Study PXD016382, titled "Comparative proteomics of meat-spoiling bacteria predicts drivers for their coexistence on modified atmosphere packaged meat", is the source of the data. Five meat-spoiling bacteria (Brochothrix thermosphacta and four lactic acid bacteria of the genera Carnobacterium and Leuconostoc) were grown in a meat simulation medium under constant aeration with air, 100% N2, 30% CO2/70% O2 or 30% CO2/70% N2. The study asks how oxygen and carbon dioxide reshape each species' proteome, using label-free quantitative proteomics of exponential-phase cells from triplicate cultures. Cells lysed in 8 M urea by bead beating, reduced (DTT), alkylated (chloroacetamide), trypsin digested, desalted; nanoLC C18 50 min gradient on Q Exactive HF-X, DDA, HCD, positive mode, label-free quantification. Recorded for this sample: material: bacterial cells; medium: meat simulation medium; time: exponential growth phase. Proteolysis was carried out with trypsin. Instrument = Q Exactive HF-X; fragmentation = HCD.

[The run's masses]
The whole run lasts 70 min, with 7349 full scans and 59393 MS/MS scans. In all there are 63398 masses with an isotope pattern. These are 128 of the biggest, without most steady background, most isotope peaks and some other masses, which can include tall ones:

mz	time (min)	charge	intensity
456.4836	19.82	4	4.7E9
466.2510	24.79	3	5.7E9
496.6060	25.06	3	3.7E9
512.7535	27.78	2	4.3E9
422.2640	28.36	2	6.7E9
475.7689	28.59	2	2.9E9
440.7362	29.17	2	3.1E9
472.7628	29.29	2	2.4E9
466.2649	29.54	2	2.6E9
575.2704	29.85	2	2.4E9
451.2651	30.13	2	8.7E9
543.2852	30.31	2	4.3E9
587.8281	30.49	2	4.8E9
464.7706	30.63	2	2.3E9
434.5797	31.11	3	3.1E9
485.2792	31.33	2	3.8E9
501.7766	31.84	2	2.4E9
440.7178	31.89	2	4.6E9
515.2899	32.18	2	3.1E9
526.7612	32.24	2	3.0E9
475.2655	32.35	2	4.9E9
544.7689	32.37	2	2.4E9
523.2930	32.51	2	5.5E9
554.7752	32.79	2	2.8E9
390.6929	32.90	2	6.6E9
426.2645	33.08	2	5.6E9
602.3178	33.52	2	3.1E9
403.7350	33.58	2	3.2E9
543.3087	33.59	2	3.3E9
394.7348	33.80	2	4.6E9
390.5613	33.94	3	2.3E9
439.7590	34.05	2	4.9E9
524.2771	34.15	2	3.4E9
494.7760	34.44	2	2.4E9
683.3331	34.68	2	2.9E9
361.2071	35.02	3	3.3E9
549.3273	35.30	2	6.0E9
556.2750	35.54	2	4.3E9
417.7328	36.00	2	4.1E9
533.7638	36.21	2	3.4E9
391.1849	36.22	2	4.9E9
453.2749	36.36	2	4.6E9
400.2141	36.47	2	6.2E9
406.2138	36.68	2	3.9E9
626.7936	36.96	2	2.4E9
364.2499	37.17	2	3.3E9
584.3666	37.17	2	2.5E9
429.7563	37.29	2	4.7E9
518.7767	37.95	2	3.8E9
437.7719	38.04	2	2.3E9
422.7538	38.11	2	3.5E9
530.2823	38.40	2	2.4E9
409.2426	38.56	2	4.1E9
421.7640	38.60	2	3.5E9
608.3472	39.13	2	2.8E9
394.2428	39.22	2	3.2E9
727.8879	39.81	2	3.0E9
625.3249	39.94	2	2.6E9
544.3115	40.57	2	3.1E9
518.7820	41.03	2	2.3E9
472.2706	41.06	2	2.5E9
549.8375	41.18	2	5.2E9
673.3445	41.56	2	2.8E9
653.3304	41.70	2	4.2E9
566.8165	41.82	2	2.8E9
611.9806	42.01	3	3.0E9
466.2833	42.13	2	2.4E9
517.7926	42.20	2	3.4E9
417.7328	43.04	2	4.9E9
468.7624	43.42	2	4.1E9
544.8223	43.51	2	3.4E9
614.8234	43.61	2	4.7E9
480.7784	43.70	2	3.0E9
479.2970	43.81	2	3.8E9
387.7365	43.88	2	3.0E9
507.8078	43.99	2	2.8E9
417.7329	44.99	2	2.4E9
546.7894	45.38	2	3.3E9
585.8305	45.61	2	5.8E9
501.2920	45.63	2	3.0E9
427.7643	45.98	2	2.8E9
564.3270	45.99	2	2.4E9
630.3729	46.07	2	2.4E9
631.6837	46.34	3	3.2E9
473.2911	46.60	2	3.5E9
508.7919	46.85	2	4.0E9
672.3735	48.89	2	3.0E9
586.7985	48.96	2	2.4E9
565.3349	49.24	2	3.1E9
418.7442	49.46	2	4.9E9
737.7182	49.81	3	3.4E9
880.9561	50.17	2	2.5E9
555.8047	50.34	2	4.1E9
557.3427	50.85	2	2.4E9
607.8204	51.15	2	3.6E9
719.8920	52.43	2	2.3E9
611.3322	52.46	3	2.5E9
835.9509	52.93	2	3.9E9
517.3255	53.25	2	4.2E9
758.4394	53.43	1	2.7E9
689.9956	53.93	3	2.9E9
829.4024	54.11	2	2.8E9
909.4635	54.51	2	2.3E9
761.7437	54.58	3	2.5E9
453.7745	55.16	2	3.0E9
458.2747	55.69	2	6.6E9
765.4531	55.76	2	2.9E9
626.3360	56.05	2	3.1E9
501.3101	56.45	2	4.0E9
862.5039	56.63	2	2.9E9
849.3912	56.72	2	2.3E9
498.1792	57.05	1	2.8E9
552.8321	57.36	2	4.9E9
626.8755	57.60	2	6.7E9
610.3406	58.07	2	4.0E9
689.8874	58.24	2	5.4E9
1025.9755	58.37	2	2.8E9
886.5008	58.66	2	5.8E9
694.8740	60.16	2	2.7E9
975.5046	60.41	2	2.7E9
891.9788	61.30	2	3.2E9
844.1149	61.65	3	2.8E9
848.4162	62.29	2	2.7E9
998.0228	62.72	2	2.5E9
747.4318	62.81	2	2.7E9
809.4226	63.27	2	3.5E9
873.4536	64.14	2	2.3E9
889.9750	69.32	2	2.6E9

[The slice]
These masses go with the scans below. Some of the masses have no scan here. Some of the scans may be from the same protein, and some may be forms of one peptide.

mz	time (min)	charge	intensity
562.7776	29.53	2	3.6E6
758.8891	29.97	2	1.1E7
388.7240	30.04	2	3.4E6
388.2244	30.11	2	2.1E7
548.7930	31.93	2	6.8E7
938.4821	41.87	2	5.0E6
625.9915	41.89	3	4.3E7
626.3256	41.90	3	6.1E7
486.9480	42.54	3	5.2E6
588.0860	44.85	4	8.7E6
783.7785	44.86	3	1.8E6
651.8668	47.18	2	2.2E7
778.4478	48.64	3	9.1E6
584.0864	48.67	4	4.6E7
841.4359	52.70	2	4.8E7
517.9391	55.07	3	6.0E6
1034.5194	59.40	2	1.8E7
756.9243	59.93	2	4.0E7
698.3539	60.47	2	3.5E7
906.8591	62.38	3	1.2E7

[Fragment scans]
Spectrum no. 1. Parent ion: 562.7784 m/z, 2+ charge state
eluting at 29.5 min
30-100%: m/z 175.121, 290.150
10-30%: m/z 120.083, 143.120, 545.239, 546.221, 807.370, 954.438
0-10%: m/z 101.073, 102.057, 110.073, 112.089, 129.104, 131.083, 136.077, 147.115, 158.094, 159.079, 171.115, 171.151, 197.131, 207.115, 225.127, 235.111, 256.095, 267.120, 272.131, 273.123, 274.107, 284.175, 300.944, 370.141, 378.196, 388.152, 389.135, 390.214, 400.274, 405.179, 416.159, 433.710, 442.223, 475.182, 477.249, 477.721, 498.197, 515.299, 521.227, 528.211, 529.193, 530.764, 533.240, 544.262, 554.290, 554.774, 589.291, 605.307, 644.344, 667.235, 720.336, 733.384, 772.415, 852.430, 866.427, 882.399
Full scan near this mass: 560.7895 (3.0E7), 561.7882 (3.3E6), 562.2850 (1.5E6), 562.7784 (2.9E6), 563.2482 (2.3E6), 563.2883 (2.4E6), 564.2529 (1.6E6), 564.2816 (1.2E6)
Candidates:
#1 AVFSDQSTNR (99%)
Source protein: Ribose-phosphate pyrophosphokinase (C122C_1796, A0A9Q3XTV1)
Ions assigned: 101.073 imm(Q); 112.089 imm(R-NH3); 120.083 imm(F); 143.120 a2; 158.094 y1-NH3; 171.115 b2; 175.121 y1; 390.214 y3; 477.249 y4; 477.721 y8++; 605.307 y5; 720.336 y6; 807.370 y7; 954.438 y8

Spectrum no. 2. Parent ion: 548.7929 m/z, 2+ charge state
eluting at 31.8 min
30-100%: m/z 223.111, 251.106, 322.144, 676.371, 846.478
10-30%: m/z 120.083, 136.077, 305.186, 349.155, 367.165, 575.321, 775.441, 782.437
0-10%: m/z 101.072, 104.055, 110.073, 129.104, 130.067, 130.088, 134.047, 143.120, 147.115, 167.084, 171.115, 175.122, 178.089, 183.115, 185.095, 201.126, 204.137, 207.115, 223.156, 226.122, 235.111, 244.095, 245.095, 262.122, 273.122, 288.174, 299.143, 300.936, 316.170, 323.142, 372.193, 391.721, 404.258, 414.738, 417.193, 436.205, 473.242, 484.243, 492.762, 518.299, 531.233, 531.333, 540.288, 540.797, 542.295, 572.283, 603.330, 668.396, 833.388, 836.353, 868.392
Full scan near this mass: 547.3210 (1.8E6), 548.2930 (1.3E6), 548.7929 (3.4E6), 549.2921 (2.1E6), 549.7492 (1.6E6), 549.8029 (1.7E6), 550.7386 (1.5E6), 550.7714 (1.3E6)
Candidates:
#1 SYAVTGNVTGK (99%)
Source protein: Ribose-phosphate pyrophosphokinase (C122C_1796, A0A9Q3XTV1)
Ions assigned: 129.104 y1-H2O; 130.088 y1-NH3; 136.077 imm(Y); 143.120 int AV-CO; 147.115 y1; 171.115 int AV; 183.115 int VT-H2O; 201.126 int VT; 204.137 y2; 207.115 int YA-CO; 223.111 a2; 235.111 int YA; 251.106 b2; 273.122 int TGN; 305.186 y3; 322.144 b3; 372.193 int VTGN; 404.258 y4; 414.738 y9-H2O++; 518.299 y5; 575.321 y6; 676.371 y7; 775.441 y8; 846.478 y9

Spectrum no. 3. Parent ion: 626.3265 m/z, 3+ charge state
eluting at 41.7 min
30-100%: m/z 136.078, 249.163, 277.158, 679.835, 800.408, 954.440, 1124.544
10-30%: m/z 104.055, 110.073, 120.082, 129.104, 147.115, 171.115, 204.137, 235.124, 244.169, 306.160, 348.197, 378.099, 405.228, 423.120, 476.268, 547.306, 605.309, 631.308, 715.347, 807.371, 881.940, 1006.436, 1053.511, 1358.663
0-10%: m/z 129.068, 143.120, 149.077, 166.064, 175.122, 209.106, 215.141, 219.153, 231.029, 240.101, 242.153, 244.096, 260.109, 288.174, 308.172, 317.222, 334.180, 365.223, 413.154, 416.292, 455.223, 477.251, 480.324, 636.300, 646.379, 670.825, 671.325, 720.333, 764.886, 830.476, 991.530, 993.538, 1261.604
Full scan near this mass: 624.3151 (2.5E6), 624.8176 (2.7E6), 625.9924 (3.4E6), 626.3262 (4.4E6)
Candidates:
#1 IYAVAPHAVFSDQSTNR selected as M+1 (99%)
Source protein: Ribose-phosphate pyrophosphokinase (C122C_1796, A0A9Q3XTV1)
Ions assigned: 110.073 imm(H); 120.082 imm(F); 136.078 imm(Y); 143.120 int AV-CO; 171.115 int AV; 175.122 y1; 209.106 int HA; 235.124 int PH; 242.153 int AVA; 244.096 int DQ; 249.163 a2; 277.158 b2; 306.160 int APH; 334.180 int YAV; 348.197 b3; 405.228 int VAPH; 477.251 y4; 605.309 y5; 631.308 y11++; 670.825 y12-H2O++; 671.325 y12-NH3++; 679.835 y12++; 715.347 y13++; 720.333 y6; 764.886 y14++; 800.408 y15++; 807.371 y7; 881.940 y16++; 954.440 y8; 1053.511 y9; 1124.544 y10; 1261.604 y11; 1358.663 y12

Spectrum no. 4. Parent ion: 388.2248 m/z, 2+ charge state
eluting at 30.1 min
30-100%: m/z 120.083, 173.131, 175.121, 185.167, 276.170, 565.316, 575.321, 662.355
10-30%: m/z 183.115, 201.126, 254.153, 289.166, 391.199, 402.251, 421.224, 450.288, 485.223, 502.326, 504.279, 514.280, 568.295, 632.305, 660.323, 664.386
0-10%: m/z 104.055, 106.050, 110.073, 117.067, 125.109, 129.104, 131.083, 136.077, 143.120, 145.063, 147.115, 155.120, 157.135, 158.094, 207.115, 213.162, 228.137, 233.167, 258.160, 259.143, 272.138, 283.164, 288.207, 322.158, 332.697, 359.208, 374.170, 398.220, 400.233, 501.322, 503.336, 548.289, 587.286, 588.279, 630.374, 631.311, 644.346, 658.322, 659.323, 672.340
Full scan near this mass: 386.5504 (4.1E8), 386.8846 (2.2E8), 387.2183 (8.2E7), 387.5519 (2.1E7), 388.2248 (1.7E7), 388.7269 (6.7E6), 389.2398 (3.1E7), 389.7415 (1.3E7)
Candidates:
#1 LSAIDTR (98%)
Source protein: Ribose-phosphate pyrophosphokinase (C122C_1796, A0A9Q3XTV1)
Ions assigned: 158.094 y1-NH3; 173.131 a2; 175.121 y1; 183.115 b2-H2O; 201.126 b2; 254.153 b3-H2O; 258.160 y2-H2O; 259.143 y2-NH3; 276.170 y2; 374.170 y3-NH3; 391.199 y3; 504.279 y4; 575.321 y5; 644.346 y6-H2O; 662.355 y6

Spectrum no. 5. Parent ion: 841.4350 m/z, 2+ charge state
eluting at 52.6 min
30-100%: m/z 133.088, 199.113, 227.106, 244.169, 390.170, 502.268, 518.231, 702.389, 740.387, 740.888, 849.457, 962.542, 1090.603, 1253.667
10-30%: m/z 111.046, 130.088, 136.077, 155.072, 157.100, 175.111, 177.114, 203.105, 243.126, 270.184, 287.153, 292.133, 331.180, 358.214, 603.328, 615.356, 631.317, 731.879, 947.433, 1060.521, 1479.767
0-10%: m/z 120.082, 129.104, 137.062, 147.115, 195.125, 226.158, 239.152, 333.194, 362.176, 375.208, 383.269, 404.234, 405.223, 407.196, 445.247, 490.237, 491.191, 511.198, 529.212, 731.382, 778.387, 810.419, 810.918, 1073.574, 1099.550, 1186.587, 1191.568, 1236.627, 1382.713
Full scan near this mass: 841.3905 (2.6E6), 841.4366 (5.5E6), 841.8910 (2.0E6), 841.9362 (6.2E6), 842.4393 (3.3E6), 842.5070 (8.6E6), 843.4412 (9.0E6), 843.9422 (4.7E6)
Candidates:
#1 TTPEYQIFSLGSNPK (99%)
Source protein: Ribose-phosphate pyrophosphokinase (C122C_1796, A0A9Q3XTV1)
Ions assigned: 120.082 imm(F); 129.104 y1-H2O; 130.088 y1-NH3; 136.077 imm(Y); 147.115 y1; 175.111 a2; 203.105 b2; 226.158 y2-H2O; 227.106 int PE; 244.169 y2; 292.133 int YQ; 358.214 y3; 390.170 int PEY; 445.247 y4; 502.268 y5; 518.231 int PEYQ; 615.356 y6; 631.317 int PEYQI; 702.389 y7; 731.382 y13-H2O++; 731.879 y13-NH3++; 740.387 y13++; 740.888 y13++ isotope; 778.387 int PEYQIF; 849.457 y8; 962.542 y9; 1073.574 y10-NH3; 1090.603 y10; 1253.667 y11; 1382.713 y12; 1479.767 y13

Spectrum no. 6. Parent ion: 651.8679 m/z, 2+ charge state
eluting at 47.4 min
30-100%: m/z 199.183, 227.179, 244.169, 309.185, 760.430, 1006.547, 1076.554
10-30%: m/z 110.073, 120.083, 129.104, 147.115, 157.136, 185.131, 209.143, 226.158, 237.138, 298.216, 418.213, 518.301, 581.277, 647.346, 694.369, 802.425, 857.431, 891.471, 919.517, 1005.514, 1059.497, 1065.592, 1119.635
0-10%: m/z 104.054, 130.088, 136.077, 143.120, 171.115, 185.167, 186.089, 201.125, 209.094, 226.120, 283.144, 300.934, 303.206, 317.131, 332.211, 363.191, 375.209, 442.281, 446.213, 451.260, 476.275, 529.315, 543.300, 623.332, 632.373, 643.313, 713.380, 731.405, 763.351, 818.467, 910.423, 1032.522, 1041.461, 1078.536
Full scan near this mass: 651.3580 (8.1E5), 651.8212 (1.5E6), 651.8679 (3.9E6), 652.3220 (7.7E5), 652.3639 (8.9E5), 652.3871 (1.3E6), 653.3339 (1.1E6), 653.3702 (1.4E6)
Candidates:
#1 LIANMLESQGVK (99%)
Source protein: Ribose-phosphate pyrophosphokinase (C122C_1796, A0A9Q3XTV1)
Ions assigned: 104.054 imm(M); 129.104 y1-H2O; 130.088 y1-NH3; 147.115 y1; 199.183 a2; 227.179 b2; 298.216 b3; 303.206 y3; 317.131 int ANM; 518.301 y5; 543.300 b5; 647.346 y6; 760.430 y7; 891.471 y8; 1005.514 y9; 1076.554 y10

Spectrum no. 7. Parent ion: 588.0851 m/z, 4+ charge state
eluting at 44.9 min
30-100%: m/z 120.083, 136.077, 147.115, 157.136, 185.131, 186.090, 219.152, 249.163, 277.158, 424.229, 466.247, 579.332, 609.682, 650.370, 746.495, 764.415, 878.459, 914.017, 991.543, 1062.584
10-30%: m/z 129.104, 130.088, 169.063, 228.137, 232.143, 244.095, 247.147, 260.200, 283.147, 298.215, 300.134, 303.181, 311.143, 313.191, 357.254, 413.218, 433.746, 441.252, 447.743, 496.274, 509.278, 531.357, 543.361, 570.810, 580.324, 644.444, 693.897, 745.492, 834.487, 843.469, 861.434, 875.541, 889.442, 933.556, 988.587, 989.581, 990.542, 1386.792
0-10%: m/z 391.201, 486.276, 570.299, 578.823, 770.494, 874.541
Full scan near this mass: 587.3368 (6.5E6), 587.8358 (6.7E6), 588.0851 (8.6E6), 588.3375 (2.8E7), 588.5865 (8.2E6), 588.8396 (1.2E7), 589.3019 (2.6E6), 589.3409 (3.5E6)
Candidates:
#1 IYFVPSKQPDQIVTM[+15.9949]TKPLK (90%)
Source protein: PhnD/SsuA/transferrin family substrate-binding protein (C122C_0268, A0A9Q3SWY1)
Ions assigned: 120.083 imm(F); 129.104 y1-H2O; 130.088 y1-NH3; 136.077 imm(Y); 147.115 y1; 249.163 a2; 260.200 y2; 277.158 b2; 313.191 int PSK; 357.254 y3; 424.229 b3; 441.252 int PSKQ; 609.682 y16+++; 693.897 y12++; 834.487 y7; 914.017 y16++; 933.556 y8; 1386.792 y12
Further peaks fit a co-eluting peptide: ANNETISAIIK (2+, m/z 587.34): 186.090 b2; 300.134 b3; 531.357 y5; 644.444 y6; 745.492 y7; 874.541 y8; 988.587 y9

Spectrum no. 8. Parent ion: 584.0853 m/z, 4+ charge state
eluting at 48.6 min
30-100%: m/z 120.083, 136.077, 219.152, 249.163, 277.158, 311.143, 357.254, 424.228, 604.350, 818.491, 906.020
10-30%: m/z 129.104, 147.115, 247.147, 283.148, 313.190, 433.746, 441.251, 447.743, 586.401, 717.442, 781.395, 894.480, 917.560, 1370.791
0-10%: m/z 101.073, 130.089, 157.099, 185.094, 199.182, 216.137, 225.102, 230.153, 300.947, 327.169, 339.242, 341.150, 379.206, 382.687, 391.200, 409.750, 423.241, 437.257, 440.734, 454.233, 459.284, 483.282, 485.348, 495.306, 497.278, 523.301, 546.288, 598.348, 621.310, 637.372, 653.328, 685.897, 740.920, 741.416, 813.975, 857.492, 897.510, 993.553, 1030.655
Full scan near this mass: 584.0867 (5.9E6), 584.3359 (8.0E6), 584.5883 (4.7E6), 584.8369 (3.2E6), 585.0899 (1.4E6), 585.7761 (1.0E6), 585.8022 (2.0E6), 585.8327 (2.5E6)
Compared with scan 7, this peptide measures about 16.00 Da lighter. The peaks in common include scan 7's b2, b3, y1 and y3. Shifted by that mass, divided by the ion's charge: scan 7's y7 to 818.491, y8 to 917.560, y12 to 1370.791, y12++ to 685.897, y16++ to 906.020.
Candidates:
#1 IYFVPSKQPDQIVTMTKPLK (99%)
Source protein: PhnD/SsuA/transferrin family substrate-binding protein (C122C_0268, A0A9Q3SWY1)
Ions assigned: 101.073 imm(Q); 120.083 imm(F); 129.104 y1-H2O; 130.089 y1-NH3; 136.077 imm(Y); 147.115 y1; 157.099 int PS-CO; 185.094 int PS; 216.137 int SK; 219.152 int FV-CO; 230.153 int TK; 247.147 int FV; 249.163 a2; 277.158 b2; 283.148 int YF-CO; 311.143 int YF; 313.190 int PSK; 339.242 y3-H2O; 341.150 int QPD; 357.254 y3; 409.750 y7++; 424.228 b3; 441.251 int PSKQ; 454.233 int PDQI; 459.284 y8++; 485.348 y4; 495.306 a4; 523.301 b4; 586.401 y5; 604.350 y16+++; 637.372 y11++; 685.897 y12++; 717.442 y6; 740.920 y13-H2O++; 741.416 y13-NH3++; 813.975 y14++; 818.491 y7; 857.492 y15++; 897.510 y16-NH3++; 906.020 y16++; 917.560 y8; 1030.655 y9; 1370.791 y12

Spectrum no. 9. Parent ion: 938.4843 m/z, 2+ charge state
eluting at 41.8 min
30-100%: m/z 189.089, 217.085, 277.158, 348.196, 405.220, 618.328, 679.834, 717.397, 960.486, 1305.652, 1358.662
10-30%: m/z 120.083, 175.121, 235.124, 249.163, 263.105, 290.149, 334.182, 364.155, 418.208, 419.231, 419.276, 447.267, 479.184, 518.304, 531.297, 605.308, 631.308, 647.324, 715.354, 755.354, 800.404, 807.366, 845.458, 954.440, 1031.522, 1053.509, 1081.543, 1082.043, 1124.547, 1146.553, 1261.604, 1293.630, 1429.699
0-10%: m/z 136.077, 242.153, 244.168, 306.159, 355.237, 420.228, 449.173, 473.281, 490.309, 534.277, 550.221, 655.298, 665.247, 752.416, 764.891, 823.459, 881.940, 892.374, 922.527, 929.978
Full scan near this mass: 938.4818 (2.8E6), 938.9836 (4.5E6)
Compared with scan 1, the neutral mass is about 751.41 Da heavier. Shared peaks include that scan's y1, y5, y7 and y8. Moved by the same mass: scan 1's b2 to 922.527 (b9 here).
Candidates:
#1 IYAVAPHAVFSDQSTNR (99%)
Source protein: Ribose-phosphate pyrophosphokinase (C122C_1796, A0A9Q3XTV1)
Ions assigned: 120.083 imm(F); 136.077 imm(Y); 175.121 y1; 189.089 int ST; 235.124 int PH; 242.153 int AVA; 249.163 a2; 277.158 b2; 306.159 int APH; 334.182 int YAV; 348.196 b3; 405.220 int YAVA; 447.267 b4; 490.309 a5; 518.304 b5; 605.308 y5; 631.308 y11++; 679.834 y12++; 715.354 y13++; 752.416 b7; 764.891 y14++; 800.404 y15++; 807.366 y7; 823.459 b8; 881.940 y16++; 922.527 b9; 929.978 prec-NH3++; 954.440 y8; 1053.509 y9; 1124.547 y10; 1261.604 y11; 1358.662 y12; 1429.699 y13

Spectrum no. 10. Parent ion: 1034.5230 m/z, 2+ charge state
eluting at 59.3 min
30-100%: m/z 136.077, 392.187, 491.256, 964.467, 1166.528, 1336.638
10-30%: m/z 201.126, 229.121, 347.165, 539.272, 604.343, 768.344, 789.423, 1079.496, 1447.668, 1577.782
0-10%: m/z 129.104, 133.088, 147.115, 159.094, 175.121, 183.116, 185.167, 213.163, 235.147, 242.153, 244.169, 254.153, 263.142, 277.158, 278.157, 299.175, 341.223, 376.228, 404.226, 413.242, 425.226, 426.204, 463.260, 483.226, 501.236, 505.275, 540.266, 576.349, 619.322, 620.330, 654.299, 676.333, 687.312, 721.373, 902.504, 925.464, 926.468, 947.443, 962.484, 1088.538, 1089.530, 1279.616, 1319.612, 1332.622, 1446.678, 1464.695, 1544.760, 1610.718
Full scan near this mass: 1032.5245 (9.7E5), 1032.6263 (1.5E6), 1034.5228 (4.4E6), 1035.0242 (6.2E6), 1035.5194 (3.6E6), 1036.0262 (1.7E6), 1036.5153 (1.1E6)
Candidates:
#1 DLYVIQGISDPVNDNFMK (99%)
Source protein: Ribose-phosphate pyrophosphokinase (C122C_1796, A0A9Q3XTV1)
Ions assigned: 129.104 y1-H2O; 136.077 imm(Y); 147.115 y1; 185.167 int VI-CO; 201.126 a2; 213.163 int VI; 229.121 b2; 235.147 int YV-CO; 242.153 int IQ; 263.142 int YV; 277.158 int LY; 278.157 y2; 299.175 int IQG; 341.223 int VIQ; 376.228 int LYV; 392.187 b3; 425.226 y3; 426.204 int DPVN; 463.260 a4; 491.256 b4; 539.272 y4; 576.349 a5; 604.343 b5; 654.299 y5; 768.344 y6; 789.423 b7; 902.504 b8; 947.443 y8-NH3; 964.467 y8; 1079.496 y9; 1166.528 y10; 1279.616 y11; 1319.612 y12-NH3; 1336.638 y12; 1446.678 y13-H2O; 1447.668 y13-NH3; 1464.695 y13; 1577.782 y14

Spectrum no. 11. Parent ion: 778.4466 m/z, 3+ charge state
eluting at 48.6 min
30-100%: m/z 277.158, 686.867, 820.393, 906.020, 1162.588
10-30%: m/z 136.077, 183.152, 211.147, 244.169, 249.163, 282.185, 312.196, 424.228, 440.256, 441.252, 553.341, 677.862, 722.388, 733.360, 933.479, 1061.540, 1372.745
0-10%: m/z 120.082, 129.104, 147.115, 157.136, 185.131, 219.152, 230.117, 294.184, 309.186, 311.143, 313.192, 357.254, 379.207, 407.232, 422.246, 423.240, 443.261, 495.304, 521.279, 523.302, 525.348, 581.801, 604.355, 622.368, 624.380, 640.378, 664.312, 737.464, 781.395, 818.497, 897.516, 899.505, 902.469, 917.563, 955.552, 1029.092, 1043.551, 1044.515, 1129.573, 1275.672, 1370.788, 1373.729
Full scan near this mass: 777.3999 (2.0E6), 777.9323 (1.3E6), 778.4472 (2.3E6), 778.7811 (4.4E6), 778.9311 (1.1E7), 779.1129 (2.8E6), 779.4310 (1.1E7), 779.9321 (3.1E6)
The same neutral mass as scan 8, at another charge and at about the same time. The peaks in common include scan 8's b3, b4, y1, y3, y7, y8, y12 and y16++.
Candidates:
#1 IYFVPSKQPDQIVTMTKPLK (90%)
Source protein: PhnD/SsuA/transferrin family substrate-binding protein (C122C_0268, A0A9Q3SWY1)
Ions assigned: 120.082 imm(F); 129.104 y1-H2O; 136.077 imm(Y); 147.115 y1; 249.163 a2; 277.158 b2; 313.192 int PSK; 357.254 y3; 424.228 b3; 441.252 int PSKQ; 495.304 a4; 523.302 b4; 818.497 y7; 906.020 y16++; 917.563 y8; 955.552 y17++; 1029.092 y18++; 1370.788 y12
Further peaks fit a co-eluting peptide: IAPLTQLSPDNYPK (2+, m/z 778.93): 185.131 b2; 244.169 y2; 282.185 b3; 407.232 y3; 521.279 y4; 624.380 b6; 733.360 y6; 737.464 b7; 820.393 y7; 933.479 y8; 1061.540 y9; 1162.588 y10; 1275.672 y11

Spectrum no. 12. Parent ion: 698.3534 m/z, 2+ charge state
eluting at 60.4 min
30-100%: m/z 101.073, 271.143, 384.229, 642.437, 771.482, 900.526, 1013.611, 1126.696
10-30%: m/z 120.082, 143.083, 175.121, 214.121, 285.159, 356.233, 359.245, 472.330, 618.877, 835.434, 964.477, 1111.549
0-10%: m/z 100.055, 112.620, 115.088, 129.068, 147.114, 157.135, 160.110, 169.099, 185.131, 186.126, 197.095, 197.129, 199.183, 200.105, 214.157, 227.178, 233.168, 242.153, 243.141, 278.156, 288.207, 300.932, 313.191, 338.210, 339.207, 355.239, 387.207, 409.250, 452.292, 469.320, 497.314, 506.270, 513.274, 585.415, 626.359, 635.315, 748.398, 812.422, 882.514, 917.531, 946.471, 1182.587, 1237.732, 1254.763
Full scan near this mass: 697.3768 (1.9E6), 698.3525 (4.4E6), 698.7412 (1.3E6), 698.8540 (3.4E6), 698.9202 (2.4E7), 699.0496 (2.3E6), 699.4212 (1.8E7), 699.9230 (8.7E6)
Candidates:
#1 VNAFESIEDIMK (99%)
Source protein: Ribose-phosphate pyrophosphokinase (C122C_1796, A0A9Q3XTV1)
Ions assigned: 120.082 imm(F); 147.114 y1; 186.126 a2; 197.095 b2-NH3; 214.121 b2; 278.156 y2; 285.159 b3; 506.270 y4; 635.315 y5; 748.398 y6; 835.434 y7; 946.471 y8-H2O; 964.477 y8; 1111.549 y9; 1182.587 y10
Further peaks fit a co-eluting peptide: AAQILEEGLLALR (2+, m/z 698.92): 143.083 b2; 175.121 y1; 271.143 b3; 288.207 y2; 359.245 y3; 384.229 b4; 472.330 y4; 497.314 b5; 585.415 y5; 626.359 b6; 642.437 y6; 771.482 y7; 812.422 b8; 900.526 y8; 1013.611 y9; 1126.696 y10; 1254.763 y11

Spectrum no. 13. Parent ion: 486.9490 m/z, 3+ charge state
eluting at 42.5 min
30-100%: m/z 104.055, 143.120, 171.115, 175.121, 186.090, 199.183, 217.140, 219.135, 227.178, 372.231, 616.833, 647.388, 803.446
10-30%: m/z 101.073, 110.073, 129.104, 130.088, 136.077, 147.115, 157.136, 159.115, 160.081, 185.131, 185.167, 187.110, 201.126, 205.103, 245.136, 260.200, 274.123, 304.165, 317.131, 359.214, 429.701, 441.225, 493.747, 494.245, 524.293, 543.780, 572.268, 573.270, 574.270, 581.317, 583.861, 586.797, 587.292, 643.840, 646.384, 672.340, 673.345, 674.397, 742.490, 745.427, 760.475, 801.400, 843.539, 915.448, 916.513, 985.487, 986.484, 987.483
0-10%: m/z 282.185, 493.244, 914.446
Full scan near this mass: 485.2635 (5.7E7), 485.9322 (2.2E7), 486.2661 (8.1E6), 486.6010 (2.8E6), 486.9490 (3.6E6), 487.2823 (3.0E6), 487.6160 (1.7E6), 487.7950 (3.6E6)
Compared with scan 6, this peptide measures about 156.10 Da heavier. Shared peaks include that scan's b2. Shifted by that mass: that scan's y5 to 674.397 (y6 here), y6 to 803.446 (y7 here).
Candidates:
#1 LIANMLESQGVKR (99%)
Source protein: Ribose-phosphate pyrophosphokinase (C122C_1796, A0A9Q3XTV1)
Ions assigned: 101.073 imm(Q); 104.055 imm(M); 175.121 y1; 199.183 a2; 227.178 b2; 317.131 int ANM; 524.293 y9++; 581.317 y10++; 616.833 y11++; 674.397 y6; 803.446 y7

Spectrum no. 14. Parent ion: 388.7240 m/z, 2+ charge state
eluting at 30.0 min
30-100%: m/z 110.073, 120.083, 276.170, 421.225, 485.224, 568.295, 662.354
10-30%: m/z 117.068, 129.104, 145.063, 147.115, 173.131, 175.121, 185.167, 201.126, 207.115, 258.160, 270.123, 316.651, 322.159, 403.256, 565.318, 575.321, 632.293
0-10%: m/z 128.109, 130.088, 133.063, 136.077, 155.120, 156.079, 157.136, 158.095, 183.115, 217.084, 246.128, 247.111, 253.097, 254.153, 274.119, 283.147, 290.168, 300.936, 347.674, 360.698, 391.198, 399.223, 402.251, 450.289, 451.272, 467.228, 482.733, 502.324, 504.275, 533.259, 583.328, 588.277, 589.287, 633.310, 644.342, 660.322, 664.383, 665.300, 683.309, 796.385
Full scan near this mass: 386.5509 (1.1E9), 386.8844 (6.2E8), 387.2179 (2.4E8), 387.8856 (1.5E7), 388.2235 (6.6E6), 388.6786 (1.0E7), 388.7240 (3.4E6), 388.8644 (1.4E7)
Candidates:
#1 LSAIDTR selected as M+1 (99%)
Source protein: Ribose-phosphate pyrophosphokinase (C122C_1796, A0A9Q3XTV1)
Ions assigned: 158.095 y1-NH3; 173.131 a2; 175.121 y1; 183.115 b2-H2O; 201.126 b2; 254.153 b3-H2O; 258.160 y2-H2O; 276.170 y2; 391.198 y3; 575.321 y5; 644.342 y6-H2O; 662.354 y6

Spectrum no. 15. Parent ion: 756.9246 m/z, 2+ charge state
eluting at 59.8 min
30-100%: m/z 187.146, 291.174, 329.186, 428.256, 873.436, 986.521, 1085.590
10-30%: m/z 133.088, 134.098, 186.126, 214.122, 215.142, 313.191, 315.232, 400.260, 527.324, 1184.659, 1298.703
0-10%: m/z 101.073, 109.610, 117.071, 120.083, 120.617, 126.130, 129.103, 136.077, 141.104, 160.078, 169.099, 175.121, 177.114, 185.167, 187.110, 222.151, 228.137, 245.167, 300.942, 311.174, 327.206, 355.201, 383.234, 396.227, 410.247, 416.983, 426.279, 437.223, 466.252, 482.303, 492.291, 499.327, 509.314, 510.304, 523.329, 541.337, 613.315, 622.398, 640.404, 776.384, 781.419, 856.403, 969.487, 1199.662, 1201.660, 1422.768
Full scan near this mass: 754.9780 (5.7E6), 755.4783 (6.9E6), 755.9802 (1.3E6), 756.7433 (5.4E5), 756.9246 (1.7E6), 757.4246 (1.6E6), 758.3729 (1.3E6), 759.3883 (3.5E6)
Candidates:
#1 TINVVLPYFGYAR (99%)
Source protein: Ribose-phosphate pyrophosphokinase (C122C_1796, A0A9Q3XTV1)
Ions assigned: 120.083 imm(F); 136.077 imm(Y); 175.121 y1; 186.126 int NV-CO; 187.146 a2; 214.122 int NV; 215.142 b2; 228.137 int IN; 311.174 b3-H2O; 313.191 int NVV; 327.206 int INV; 329.186 b3; 400.260 a4; 410.247 b4-H2O; 426.279 int INVV; 428.256 b4; 437.223 y7++; 466.252 y4; 499.327 a5; 509.314 b5-H2O; 510.304 b5-NH3; 527.324 b5; 613.315 y5; 622.398 b6-H2O; 640.404 b6; 776.384 y6; 856.403 y7-NH3; 873.436 y7; 969.487 y8-NH3; 986.521 y8; 1085.590 y9; 1184.659 y10; 1298.703 y11

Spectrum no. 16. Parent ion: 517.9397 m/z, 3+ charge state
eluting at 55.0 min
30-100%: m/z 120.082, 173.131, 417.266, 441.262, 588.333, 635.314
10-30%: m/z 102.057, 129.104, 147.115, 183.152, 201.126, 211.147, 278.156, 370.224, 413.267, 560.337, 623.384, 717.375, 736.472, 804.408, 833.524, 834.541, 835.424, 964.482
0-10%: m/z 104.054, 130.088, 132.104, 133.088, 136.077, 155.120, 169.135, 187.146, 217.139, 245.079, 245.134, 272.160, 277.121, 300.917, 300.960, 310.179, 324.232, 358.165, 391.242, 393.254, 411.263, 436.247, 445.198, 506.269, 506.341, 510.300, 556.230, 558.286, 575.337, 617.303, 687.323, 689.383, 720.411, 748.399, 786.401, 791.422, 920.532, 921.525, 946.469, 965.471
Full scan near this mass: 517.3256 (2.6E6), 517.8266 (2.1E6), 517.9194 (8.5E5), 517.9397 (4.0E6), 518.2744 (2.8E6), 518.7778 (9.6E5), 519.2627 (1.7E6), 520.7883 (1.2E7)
Relative to scan 12, the neutral mass is about 156.11 Da heavier. Shared peaks include scan 12's y1, y2, y4, y5, y6 and y8. Shifted by that mass: scan 12's b2 to 370.224 (b3 here), b3 to 441.262 (b4 here).
Candidates:
#1 RVNAFESIEDIMK (99%)
Source protein: Ribose-phosphate pyrophosphokinase (C122C_1796, A0A9Q3XTV1)
Ions assigned: 102.057 imm(E); 104.054 imm(M); 120.082 imm(F); 129.104 y1-H2O; 130.088 y1-NH3; 147.115 y1; 217.139 int IM-CO; 245.079 int ED; 245.134 int IM; 277.121 int FE; 278.156 y2; 358.165 int IED; 370.224 b3; 391.242 y3; 413.267 a4; 441.262 b4; 445.198 int SIED; 506.269 y4; 560.337 a5; 588.333 b5; 617.303 y5-H2O; 635.314 y5; 689.383 a6; 717.375 b6; 748.399 y6; 786.401 b7-H2O; 804.408 b7; 946.469 y8-H2O; 964.482 y8
Further peaks fit a co-eluting peptide: LSPLLSIYK (2+, m/z 517.32): 201.126 b2; 310.179 y2; 411.263 b4; 510.300 y4; 623.384 y5; 736.472 y6; 833.524 y7

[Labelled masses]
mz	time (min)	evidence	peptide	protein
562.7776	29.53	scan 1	AVFSDQSTNR	Ribose-phosphate pyrophosphokinase (A0A9Q3XTV1)
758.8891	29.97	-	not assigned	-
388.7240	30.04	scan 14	LSAIDTR selected as M+1	Ribose-phosphate pyrophosphokinase (A0A9Q3XTV1)
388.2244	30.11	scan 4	LSAIDTR	Ribose-phosphate pyrophosphokinase (A0A9Q3XTV1)
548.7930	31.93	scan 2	SYAVTGNVTGK	Ribose-phosphate pyrophosphokinase (A0A9Q3XTV1)
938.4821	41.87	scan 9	IYAVAPHAVFSDQSTNR	Ribose-phosphate pyrophosphokinase (A0A9Q3XTV1)
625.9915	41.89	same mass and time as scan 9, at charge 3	IYAVAPHAVFSDQSTNR	Ribose-phosphate pyrophosphokinase (A0A9Q3XTV1)
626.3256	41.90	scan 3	IYAVAPHAVFSDQSTNR selected as M+1	Ribose-phosphate pyrophosphokinase (A0A9Q3XTV1)
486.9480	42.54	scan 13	LIANMLESQGVKR	Ribose-phosphate pyrophosphokinase (A0A9Q3XTV1)
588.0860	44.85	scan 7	IYFVPSKQPDQIVTM[+15.9949]TKPLK	PhnD/SsuA/transferrin family substrate-binding protein (A0A9Q3SWY1)
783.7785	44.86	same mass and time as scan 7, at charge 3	IYFVPSKQPDQIVTM[+15.9949]TKPLK	PhnD/SsuA/transferrin family substrate-binding protein (A0A9Q3SWY1)
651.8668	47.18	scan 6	LIANMLESQGVK	Ribose-phosphate pyrophosphokinase (A0A9Q3XTV1)
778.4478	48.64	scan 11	IYFVPSKQPDQIVTMTKPLK	PhnD/SsuA/transferrin family substrate-binding protein (A0A9Q3SWY1)
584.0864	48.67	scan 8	IYFVPSKQPDQIVTMTKPLK	PhnD/SsuA/transferrin family substrate-binding protein (A0A9Q3SWY1)
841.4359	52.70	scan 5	TTPEYQIFSLGSNPK	Ribose-phosphate pyrophosphokinase (A0A9Q3XTV1)
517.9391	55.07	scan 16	RVNAFESIEDIMK	Ribose-phosphate pyrophosphokinase (A0A9Q3XTV1)
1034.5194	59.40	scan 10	DLYVIQGISDPVNDNFMK	Ribose-phosphate pyrophosphokinase (A0A9Q3XTV1)
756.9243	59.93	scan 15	TINVVLPYFGYAR	Ribose-phosphate pyrophosphokinase (A0A9Q3XTV1)
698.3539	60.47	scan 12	VNAFESIEDIMK	Ribose-phosphate pyrophosphokinase (A0A9Q3XTV1)
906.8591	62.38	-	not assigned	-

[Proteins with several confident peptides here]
- Scans 1, 2, 3, 4, 5, 6, 9, 10, 12, 13, 14, 15 and 16: 11 peptides of Ribose-phosphate pyrophosphokinase (C122C_1796, A0A9Q3XTV1). These scans cover residues 2-16, 29-35, 54-71, 86-98, 113-125, 206-216, 246-262 and 303-315 of its 324 residues.